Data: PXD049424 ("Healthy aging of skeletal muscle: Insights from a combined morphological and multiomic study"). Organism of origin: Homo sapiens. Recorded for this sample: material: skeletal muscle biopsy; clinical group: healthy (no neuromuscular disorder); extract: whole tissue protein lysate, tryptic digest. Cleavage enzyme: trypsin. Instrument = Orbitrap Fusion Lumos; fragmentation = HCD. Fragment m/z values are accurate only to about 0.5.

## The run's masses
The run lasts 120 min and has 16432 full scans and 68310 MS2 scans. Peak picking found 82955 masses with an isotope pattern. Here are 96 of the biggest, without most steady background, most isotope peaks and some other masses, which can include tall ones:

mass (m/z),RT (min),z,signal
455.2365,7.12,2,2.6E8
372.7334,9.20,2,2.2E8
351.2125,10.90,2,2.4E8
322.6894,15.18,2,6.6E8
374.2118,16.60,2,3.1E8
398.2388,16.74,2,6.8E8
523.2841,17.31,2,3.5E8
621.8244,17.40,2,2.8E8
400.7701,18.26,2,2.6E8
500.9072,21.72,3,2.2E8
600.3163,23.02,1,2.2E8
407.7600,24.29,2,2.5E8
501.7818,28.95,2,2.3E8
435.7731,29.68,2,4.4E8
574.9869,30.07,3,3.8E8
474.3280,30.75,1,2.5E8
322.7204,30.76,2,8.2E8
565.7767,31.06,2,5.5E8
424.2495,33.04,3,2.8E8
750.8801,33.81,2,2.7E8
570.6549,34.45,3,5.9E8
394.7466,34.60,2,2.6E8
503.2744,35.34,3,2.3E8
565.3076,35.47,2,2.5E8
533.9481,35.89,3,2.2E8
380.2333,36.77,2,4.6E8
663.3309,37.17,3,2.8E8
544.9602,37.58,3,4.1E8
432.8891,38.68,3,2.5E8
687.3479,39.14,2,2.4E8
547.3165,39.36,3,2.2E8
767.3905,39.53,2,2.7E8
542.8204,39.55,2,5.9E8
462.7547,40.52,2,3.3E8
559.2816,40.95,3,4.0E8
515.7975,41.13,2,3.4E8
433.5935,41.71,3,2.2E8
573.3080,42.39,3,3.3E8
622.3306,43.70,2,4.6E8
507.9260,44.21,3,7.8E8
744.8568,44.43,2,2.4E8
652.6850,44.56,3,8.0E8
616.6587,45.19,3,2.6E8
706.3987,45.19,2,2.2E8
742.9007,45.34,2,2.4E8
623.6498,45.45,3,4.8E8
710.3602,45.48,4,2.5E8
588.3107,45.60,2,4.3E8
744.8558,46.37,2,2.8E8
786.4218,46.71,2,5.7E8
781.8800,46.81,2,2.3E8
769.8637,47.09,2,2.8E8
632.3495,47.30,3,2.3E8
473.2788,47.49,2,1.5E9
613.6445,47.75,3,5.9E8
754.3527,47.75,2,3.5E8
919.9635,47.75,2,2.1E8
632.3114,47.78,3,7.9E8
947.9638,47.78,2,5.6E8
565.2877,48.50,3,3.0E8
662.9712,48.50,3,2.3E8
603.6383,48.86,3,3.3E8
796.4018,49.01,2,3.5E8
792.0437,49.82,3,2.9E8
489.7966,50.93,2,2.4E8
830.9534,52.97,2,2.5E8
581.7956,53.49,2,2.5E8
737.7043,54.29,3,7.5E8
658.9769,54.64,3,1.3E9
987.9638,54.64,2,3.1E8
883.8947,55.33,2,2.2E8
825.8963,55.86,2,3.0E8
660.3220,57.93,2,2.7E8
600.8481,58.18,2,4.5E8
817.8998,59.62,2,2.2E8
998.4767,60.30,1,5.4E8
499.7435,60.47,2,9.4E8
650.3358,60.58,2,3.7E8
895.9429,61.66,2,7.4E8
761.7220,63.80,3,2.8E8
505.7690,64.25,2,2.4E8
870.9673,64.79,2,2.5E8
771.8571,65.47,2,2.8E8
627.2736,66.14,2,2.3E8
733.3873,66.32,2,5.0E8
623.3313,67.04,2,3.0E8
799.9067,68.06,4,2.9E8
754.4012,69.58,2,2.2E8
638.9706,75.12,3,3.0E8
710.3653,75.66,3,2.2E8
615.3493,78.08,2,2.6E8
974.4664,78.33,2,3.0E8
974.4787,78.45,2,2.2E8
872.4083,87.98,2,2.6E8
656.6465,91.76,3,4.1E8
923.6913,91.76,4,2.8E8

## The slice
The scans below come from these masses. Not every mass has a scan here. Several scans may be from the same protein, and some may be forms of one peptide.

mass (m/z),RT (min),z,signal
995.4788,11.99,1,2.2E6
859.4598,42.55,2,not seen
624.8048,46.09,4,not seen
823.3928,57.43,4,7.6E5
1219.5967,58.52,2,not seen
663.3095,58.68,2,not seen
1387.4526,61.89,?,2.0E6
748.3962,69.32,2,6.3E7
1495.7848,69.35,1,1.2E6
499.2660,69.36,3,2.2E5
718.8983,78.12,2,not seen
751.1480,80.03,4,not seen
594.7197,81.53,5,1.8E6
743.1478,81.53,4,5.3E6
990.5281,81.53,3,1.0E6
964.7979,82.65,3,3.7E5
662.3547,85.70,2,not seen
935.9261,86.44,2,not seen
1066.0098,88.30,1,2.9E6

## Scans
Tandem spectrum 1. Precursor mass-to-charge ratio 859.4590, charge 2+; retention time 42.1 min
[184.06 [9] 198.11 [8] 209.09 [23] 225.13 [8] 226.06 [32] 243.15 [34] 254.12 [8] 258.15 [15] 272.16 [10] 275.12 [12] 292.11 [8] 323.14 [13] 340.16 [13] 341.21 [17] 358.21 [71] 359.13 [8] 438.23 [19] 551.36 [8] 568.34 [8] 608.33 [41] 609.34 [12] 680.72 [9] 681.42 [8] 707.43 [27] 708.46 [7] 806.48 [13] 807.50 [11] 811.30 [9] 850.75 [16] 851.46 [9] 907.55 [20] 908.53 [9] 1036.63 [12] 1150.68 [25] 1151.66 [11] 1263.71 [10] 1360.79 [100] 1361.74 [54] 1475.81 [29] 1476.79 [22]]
Possible sequences:
1. NKDPLNETVVGLYQK | high
Protein: Myosin-7 (MYH7, P12883) (or a close relative)
Labelled peaks:
m/z 225.13: b2-H2O
m/z 226.06: b2-NH3
m/z 243.15: b2
m/z 258.15: y2-NH3
m/z 275.12: y2
m/z 340.16: b3-H2O
m/z 341.21: b3-NH3
m/z 358.21: b3
m/z 359.13: b3 isotope
m/z 438.23: y3 or b4-NH3
m/z 551.36: y4
m/z 568.34: b5
m/z 608.33: y5
m/z 609.34: y5 isotope
m/z 707.43: y6
m/z 708.46: y6 isotope
m/z 806.48: y7
m/z 811.30: b7
m/z 850.75: parent-H2O 2+
m/z 907.55: y8
m/z 908.53: y8 isotope
m/z 1036.63: y9
m/z 1150.68: y10
m/z 1151.66: y10 isotope
m/z 1263.71: y11
m/z 1360.79: y12
m/z 1361.74: y12 isotope
m/z 1475.81: y13
m/z 1476.79: y13 isotope

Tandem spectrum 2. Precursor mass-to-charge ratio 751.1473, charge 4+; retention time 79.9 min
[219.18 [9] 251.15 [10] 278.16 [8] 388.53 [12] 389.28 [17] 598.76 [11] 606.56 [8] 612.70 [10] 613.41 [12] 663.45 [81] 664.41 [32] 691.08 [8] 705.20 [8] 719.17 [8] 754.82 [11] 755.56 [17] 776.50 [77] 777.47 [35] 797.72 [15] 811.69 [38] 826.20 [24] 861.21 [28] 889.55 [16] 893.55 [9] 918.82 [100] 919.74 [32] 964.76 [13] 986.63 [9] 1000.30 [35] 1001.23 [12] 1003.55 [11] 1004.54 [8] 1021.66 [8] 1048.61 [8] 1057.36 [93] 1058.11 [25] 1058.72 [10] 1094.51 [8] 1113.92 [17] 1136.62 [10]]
Possible sequences:
1. GKPEAHFSLIHYAGIVDYNIIGW[Dioxidation]LQK | very low
Protein: Myosin-7 (MYH7, P12883), if the peptide is right
Labelled peaks:
m/z 612.70: b17 3+
m/z 663.45: y5
m/z 664.41: y5 isotope
m/z 691.08: b12 2+ or y11 2+
m/z 705.20: b19 3+
m/z 754.82: b14 2+
m/z 776.50: y6
m/z 777.47: y6 isotope
m/z 811.69: y14 2+ or b15 2+
m/z 861.21: b16 2+
m/z 889.55: y7
m/z 918.82: b17 2+
m/z 986.63: y8-NH3
m/z 1000.30: b18 2+
m/z 1003.55: y8
m/z 1004.54: y8 isotope
m/z 1057.36: b19 2+
m/z 1113.92: b20 2+

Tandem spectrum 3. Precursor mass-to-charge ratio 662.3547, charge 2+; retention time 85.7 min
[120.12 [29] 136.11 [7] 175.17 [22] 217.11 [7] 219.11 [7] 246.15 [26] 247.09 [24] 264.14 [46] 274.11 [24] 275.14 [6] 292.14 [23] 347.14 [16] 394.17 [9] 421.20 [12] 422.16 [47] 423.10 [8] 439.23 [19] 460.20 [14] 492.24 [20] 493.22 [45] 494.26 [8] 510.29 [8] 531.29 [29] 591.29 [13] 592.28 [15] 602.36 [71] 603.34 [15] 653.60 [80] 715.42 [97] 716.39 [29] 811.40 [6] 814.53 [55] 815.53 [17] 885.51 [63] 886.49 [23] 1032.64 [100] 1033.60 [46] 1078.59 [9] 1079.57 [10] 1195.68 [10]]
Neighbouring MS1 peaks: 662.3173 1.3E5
Possible sequences:
1. QYFAVIAAIGDR | high
Protein: Myosin-7 (MYH7, P12883)
Labelled peaks:
m/z 120.12: F immonium
m/z 136.11: Y immonium
m/z 175.17: y1
m/z 264.14: a2
m/z 274.11: b2-H2O
m/z 292.14: b2
m/z 347.14: y3
m/z 421.20: b3-H2O
m/z 422.16: b3-NH3
m/z 423.10: b3-NH3 isotope
m/z 439.23: b3
m/z 460.20: y4
m/z 492.24: b4-H2O
m/z 493.22: b4-NH3
m/z 494.26: b4-NH3 isotope
m/z 510.29: b4
m/z 531.29: y5
m/z 591.29: b5-H2O
m/z 592.28: b5-NH3
m/z 602.36: y6
m/z 603.34: y6 isotope
m/z 653.60: parent-H2O 2+
m/z 715.42: y7
m/z 716.39: y7 isotope
m/z 814.53: y8
m/z 815.53: y8 isotope
m/z 885.51: y9
m/z 886.49: y9 isotope
m/z 1032.64: y10
m/z 1033.60: y10 isotope
m/z 1195.68: y11

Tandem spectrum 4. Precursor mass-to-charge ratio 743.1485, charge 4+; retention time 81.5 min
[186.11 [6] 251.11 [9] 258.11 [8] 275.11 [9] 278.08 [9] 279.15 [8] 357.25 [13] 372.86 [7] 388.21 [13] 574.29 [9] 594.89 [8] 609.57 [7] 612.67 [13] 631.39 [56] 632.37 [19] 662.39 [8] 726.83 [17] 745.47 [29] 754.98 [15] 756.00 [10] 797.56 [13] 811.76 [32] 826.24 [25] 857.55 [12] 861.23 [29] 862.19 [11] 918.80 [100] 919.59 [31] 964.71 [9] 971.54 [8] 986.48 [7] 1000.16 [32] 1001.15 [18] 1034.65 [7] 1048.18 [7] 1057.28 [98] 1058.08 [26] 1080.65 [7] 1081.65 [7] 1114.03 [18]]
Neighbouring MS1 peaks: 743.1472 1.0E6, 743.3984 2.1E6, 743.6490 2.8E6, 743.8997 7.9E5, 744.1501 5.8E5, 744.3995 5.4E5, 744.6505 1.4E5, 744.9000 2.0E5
Possible sequences:
1. GKPEAHFSLIHYAGIVDYNIIGWLQK | high
Protein: Myosin-7 (MYH7, P12883)
Labelled peaks:
m/z 186.11: b2
m/z 258.11: y2-NH3
m/z 275.11: y2
m/z 372.86: y6 2+
m/z 388.21: y3
m/z 574.29: y4
m/z 609.57: b11 2+
m/z 612.67: b17 3+
m/z 631.39: y5
m/z 632.37: y5 isotope
m/z 726.83: b13 2+
m/z 754.98: b14 2+
m/z 811.76: b15 2+
m/z 857.55: y7
m/z 861.23: b16 2+
m/z 918.80: b17 2+
m/z 971.54: y8
m/z 1000.16: b18 2+
m/z 1048.18: b19-H2O 2+
m/z 1057.28: b19 2+
m/z 1080.65: b10
m/z 1114.03: b20 2+

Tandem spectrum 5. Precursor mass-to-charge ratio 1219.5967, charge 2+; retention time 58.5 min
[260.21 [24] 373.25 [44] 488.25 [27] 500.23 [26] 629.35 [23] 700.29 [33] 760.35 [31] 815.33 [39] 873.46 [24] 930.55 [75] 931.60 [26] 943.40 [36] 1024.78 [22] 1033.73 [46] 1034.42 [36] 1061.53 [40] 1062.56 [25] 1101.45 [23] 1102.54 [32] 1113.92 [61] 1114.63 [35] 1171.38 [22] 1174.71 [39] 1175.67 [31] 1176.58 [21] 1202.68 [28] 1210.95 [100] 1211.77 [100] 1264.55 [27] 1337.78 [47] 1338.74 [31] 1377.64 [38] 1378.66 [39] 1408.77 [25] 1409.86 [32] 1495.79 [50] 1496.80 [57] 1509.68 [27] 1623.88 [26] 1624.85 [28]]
Possible sequences:
1. PDGTEEADKSAYLMGLNSADLLK | high
Protein: Myosin-7 (MYH7, P12883)
Labelled peaks:
m/z 260.21: y2
m/z 373.25: y3
m/z 488.25: y4
m/z 500.23: b5
m/z 629.35: y6-NH3 or b6
m/z 700.29: b7
m/z 760.35: y7
m/z 815.33: b8
m/z 873.46: y8
m/z 930.55: y9
m/z 931.60: y9 isotope
m/z 943.40: b9
m/z 1034.42: y19 2+
m/z 1061.53: y10
m/z 1062.56: y10 isotope
m/z 1101.45: b11
m/z 1113.92: y21 2+
m/z 1171.38: y22 2+
m/z 1174.71: y11
m/z 1175.67: y11 isotope
m/z 1210.95: parent-H2O 2+
m/z 1264.55: b12
m/z 1337.78: y12
m/z 1338.74: y12 isotope
m/z 1377.64: b13
m/z 1378.66: b13 isotope
m/z 1408.77: y13
m/z 1495.79: y14
m/z 1496.80: y14 isotope
m/z 1623.88: y15
m/z 1624.85: y15 isotope

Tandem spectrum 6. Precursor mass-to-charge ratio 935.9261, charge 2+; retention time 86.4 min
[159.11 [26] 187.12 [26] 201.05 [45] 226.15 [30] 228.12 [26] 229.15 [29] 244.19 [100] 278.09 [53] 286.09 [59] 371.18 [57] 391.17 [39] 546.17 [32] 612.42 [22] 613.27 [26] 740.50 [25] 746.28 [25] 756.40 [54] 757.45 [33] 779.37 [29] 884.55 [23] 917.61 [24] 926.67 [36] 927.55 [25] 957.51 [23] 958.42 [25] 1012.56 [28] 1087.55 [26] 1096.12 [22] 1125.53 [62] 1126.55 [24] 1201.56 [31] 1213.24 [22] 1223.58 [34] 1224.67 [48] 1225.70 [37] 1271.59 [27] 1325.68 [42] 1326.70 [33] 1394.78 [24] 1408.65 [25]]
Possible sequences:
1. PMGIM[+15.9949]SILEEECMFPK | fairly high
Protein: Myosin-7 (MYH7, P12883) (or a close relative)
Labelled peaks:
m/z 201.05: a2
m/z 226.15: y2-H2O
m/z 229.15: b2
m/z 244.19: y2
m/z 286.09: b3
m/z 391.17: y3
m/z 546.17: b5
m/z 746.28: b7
m/z 926.67: parent-H2O 2+
m/z 1012.56: y8
m/z 1125.53: y9
m/z 1126.55: y9 isotope
m/z 1325.68: y11
m/z 1326.70: y11 isotope

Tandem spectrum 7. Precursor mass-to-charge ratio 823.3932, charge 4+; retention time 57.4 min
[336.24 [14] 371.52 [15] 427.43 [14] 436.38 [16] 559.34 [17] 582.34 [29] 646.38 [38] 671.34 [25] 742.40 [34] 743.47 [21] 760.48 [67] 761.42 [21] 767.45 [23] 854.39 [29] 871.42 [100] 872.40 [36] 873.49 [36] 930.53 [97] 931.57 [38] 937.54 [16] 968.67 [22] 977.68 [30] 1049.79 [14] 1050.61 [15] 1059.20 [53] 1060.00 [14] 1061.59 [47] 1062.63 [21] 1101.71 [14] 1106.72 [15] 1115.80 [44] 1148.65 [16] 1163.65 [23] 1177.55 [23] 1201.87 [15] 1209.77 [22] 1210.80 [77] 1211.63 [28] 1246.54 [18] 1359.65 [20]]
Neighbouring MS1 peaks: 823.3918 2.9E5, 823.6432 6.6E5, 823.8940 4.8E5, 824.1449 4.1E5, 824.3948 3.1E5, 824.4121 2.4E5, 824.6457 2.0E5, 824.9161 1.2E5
Possible sequences:
1. QREEQAEPD[Dehydrated]GTEEADKSAYLMGLNSADLLK | very low
2. QREEQAEPDGTEEAD[Dehydrated]KSAYLMGLNSADLLK | very low
3. QREEQAEPDGT[Dehydrated]EEADKSAYLMGLNSADLLK | very low
These differ only in where the modification sits.
Protein: Myosin-7 (MYH7, P12883), if the peptide is right
Labelled peaks, assuming the first:
m/z 336.24: b5 2+
m/z 436.38: b7 2+
m/z 559.34: y5
m/z 646.38: y6
m/z 671.34: b5
m/z 742.40: b6
m/z 743.47: b6 isotope
m/z 760.48: y7
m/z 761.42: y7 isotope
m/z 854.39: b7-NH3
m/z 871.42: b7
m/z 872.40: b7 isotope
m/z 873.49: y8
m/z 930.53: y9
m/z 931.57: y9 isotope
m/z 968.67: b18-H2O 2+
m/z 977.68: b18 2+
m/z 1059.20: b19 2+
m/z 1061.59: y10
m/z 1062.63: y10 isotope
m/z 1106.72: b20-H2O 2+
m/z 1115.80: b20 2+
m/z 1209.77: b22 2+
m/z 1210.80: y23 2+

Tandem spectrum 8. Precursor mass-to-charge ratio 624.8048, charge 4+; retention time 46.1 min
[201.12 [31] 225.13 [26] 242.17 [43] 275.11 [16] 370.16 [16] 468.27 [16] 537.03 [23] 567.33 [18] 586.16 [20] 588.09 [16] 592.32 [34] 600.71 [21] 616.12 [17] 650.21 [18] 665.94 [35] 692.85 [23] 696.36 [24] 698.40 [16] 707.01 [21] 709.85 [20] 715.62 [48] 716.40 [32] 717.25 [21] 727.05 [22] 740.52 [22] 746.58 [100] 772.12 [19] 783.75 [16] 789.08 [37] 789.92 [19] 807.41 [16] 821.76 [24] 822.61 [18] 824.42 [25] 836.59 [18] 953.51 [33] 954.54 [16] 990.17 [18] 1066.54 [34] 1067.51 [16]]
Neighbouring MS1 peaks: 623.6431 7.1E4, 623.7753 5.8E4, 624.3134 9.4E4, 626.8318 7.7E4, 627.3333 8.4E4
Possible sequences:
1. LQQFFN[Deamidated]HHMFVLEQEEYKK | very low
2. LQQFFNHHMFVLEQ[Deamidated]EEYKK | very low
3. LQQFFNHHMFVLEQEEYKK as its M+1 isotope | very low
4. LQQ[Deamidated]FFNHHMFVLEQEEYKK | very low
Protein: Myosin-7 (MYH7, P12883) (or a close relative)
Labelled peaks, assuming the first:
m/z 225.13: b2-NH3
m/z 242.17: b2
m/z 275.11: y2
m/z 370.16: b3
m/z 567.33: y4
m/z 696.36: y5
m/z 707.01: b11-H2O 2+
m/z 709.85: y16 3+
m/z 715.62: b11 2+
m/z 807.41: y6-NH3
m/z 824.42: y6
m/z 953.51: y7
m/z 954.54: y7 isotope
m/z 1066.54: y8
m/z 1067.51: y8 isotope

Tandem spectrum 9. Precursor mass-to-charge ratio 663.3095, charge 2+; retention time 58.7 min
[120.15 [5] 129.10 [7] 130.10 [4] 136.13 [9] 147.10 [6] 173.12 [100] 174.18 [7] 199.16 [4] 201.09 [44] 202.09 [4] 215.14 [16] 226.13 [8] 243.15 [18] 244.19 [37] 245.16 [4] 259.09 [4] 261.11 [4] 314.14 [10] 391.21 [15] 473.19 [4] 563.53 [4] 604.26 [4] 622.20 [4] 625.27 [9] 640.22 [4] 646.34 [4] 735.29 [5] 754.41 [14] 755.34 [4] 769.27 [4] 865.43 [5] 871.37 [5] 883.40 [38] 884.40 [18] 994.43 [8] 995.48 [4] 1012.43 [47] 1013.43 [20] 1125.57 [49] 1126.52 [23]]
Against scan 6, the neutral mass is about 545.23 Da lighter. The peaks in common include scan 6's y2, y3, y8 and y9. Shifted by that mass: scan 6's b7 to 201.09 (b2 here).
Possible sequences:
1. SILEEECMFPK | fairly high
Protein: Myosin-7 (MYH7, P12883) (or a close relative)
Labelled peaks:
m/z 120.15: F immonium
m/z 129.10: y1-H2O
m/z 147.10: y1
m/z 173.12: a2
m/z 201.09: b2
m/z 226.13: y2-H2O
m/z 244.19: y2
m/z 314.14: b3
m/z 391.21: y3
m/z 625.27: y5
m/z 754.41: y6
m/z 755.34: y6 isotope
m/z 865.43: y7-H2O
m/z 883.40: y7
m/z 884.40: y7 isotope
m/z 994.43: y8-H2O
m/z 1012.43: y8
m/z 1013.43: y8 isotope
m/z 1125.57: y9
m/z 1126.52: y9 isotope

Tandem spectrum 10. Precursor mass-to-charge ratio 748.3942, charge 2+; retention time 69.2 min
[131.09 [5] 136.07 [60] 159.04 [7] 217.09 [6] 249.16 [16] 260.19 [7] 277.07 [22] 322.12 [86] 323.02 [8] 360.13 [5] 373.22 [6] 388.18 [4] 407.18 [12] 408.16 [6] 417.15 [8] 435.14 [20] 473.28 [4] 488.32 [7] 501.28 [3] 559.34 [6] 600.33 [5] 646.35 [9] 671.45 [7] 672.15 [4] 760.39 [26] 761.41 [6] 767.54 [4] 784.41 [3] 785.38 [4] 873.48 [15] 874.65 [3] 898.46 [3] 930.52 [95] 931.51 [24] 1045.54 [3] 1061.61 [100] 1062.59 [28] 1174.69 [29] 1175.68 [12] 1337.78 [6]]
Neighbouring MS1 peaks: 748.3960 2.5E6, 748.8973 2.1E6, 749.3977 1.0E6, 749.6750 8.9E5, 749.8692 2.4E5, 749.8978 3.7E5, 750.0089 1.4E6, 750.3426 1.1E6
Relative to scan 5, the neutral mass is about 942.40 Da lighter. Shared peaks include scan 5's y3, y4, y7, y8, y9, y10, y11 and y12. Moved by the same mass: scan 5's b11 to 159.04 (b2 here), b12 to 322.12 (b3 here), b13 to 435.14 (b4 here).
Possible sequences:
1. SAYLMGLNSADLLK | high
Protein: Myosin-7 (MYH7, P12883) (or a close relative)
Labelled peaks:
m/z 131.09: a2
m/z 136.07: Y immonium
m/z 159.04: b2
m/z 260.19: y2
m/z 322.12: b3
m/z 373.22: y3
m/z 407.18: a4
m/z 417.15: b4-H2O
m/z 435.14: b4
m/z 488.32: y4
m/z 559.34: y5
m/z 646.35: y6
m/z 760.39: y7
m/z 761.41: y7 isotope
m/z 873.48: y8
m/z 874.65: y8 isotope
m/z 930.52: y9
m/z 931.51: y9 isotope
m/z 1061.61: y10
m/z 1062.59: y10 isotope
m/z 1174.69: y11
m/z 1175.68: y11 isotope
m/z 1337.78: y12

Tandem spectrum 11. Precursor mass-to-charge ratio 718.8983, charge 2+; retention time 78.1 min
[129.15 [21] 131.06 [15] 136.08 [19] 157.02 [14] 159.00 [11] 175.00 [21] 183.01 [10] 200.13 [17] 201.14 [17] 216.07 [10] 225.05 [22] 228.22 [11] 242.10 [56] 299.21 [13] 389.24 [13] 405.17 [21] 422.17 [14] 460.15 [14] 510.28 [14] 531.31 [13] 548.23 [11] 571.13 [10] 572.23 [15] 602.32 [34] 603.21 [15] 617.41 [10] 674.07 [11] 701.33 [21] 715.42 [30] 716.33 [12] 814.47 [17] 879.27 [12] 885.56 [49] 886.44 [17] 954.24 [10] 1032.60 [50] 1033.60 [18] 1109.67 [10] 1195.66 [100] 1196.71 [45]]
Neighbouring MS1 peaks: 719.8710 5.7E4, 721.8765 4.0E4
Relative to scan 3, this peptide measures about 113.09 Da heavier. Recurring here: that scan's y4, y5, y6, y7, y8, y9, y10 and y11. Shifted by that mass: scan 3's b2 to 405.17 (b3 here).
Possible sequences:
1. IQYFAVIAAIGDR | high
Protein: Myosin-7 (MYH7, P12883)
Labelled peaks:
m/z 136.08: Y immonium
m/z 157.02: y1-H2O
m/z 175.00: y1
m/z 225.05: b2-NH3
m/z 242.10: b2
m/z 405.17: b3
m/z 460.15: y4
m/z 531.31: y5
m/z 602.32: y6
m/z 603.21: y6 isotope
m/z 715.42: y7
m/z 716.33: y7 isotope
m/z 814.47: y8
m/z 885.56: y9
m/z 886.44: y9 isotope
m/z 1032.60: y10
m/z 1033.60: y10 isotope
m/z 1195.66: y11
m/z 1196.71: y11 isotope

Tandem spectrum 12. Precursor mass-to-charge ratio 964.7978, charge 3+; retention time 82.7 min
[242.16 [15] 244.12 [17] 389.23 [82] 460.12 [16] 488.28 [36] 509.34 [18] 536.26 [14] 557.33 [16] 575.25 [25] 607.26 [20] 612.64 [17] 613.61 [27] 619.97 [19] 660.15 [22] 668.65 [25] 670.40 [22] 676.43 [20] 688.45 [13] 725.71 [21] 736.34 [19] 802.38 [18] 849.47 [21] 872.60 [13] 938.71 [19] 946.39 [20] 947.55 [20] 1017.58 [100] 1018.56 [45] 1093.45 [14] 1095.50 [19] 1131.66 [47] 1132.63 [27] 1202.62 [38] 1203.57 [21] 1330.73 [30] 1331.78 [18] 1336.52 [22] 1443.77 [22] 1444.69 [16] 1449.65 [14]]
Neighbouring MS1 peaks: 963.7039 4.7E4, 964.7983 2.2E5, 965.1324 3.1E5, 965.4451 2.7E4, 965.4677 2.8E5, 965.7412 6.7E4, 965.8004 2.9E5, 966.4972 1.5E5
Possible sequences:
1. DQS[Phospho]PGKGTLEDQIIQANPALEAFGNAK | medium
2. DQSPGKGT[Phospho]LEDQIIQANPALEAFGNAK | very low
These differ only in where the modification sits.
Protein: Myosin-7 (MYH7, P12883)
Labelled peaks, assuming the first:
m/z 244.12: b2
m/z 389.23: y4
m/z 509.34: y10 2+
m/z 536.26: y5
m/z 607.26: y6
m/z 619.97: b12-H3PO4 2+
m/z 668.65: b12 2+
m/z 676.43: b13-H3PO4 2+
m/z 725.71: b13 2+
m/z 736.34: y7
m/z 849.47: y8
m/z 872.60: b16-H2O 2+
m/z 938.71: b17 2+
m/z 946.39: b9-H2O
m/z 1017.58: y10
m/z 1018.56: y10 isotope
m/z 1093.45: b10
m/z 1131.66: y11
m/z 1132.63: y11 isotope
m/z 1202.62: y12
m/z 1330.73: y13
m/z 1331.78: y13 isotope
m/z 1336.52: b12
m/z 1443.77: y14
m/z 1444.69: y14 isotope
m/z 1449.65: b13

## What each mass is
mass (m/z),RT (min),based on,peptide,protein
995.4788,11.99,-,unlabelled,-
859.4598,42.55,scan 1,NKDPLNETVVGLYQK,MYH7 (or a close relative)
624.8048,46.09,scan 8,LQQFFN[Deamidated]HHMFVLEQEEYKK (modification uncertain),MYH7 (or a close relative)
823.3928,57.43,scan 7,QREEQAEPD[Dehydrated]GTEEADKSAYLMGLNSADLLK (only a guess),"MYH7, if the peptide is right"
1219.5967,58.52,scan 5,PDGTEEADKSAYLMGLNSADLLK,MYH7
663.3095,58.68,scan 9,SILEEECMFPK,MYH7 (or a close relative)
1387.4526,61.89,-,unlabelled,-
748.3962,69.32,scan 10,SAYLMGLNSADLLK,MYH7 (or a close relative)
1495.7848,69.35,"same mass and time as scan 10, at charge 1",SAYLMGLNSADLLK,MYH7 (or a close relative)
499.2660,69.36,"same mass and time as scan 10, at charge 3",SAYLMGLNSADLLK,MYH7 (or a close relative)
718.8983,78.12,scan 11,IQYFAVIAAIGDR,MYH7
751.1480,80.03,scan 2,GKPEAHFSLIHYAGIVDYNIIGW[Dioxidation]LQK (only a guess),"MYH7, if the peptide is right"
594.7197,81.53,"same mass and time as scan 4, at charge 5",GKPEAHFSLIHYAGIVDYNIIGWLQK,MYH7
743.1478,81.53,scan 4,GKPEAHFSLIHYAGIVDYNIIGWLQK,MYH7
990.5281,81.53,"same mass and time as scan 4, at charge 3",GKPEAHFSLIHYAGIVDYNIIGWLQK,MYH7
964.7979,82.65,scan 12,DQS[Phospho]PGKGTLEDQIIQANPALEAFGNAK (site uncertain),MYH7
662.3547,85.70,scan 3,QYFAVIAAIGDR,MYH7
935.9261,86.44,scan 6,PMGIM[+15.9949]SILEEECMFPK,MYH7 (or a close relative)
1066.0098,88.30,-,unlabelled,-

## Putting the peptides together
- Scans 1, 3, 4, 5, 6, 8, 9, 10, 11 and 12: 10 peptides of Myosin-7 (MYH7, P12883). These scans cover residues 192-204, 208-234, 375-397, 485-503, 527-542 and 571-611 of its 1935 residues. 5 of the peptides could also come from a close relative. Scans 2 and 7 may belong here too.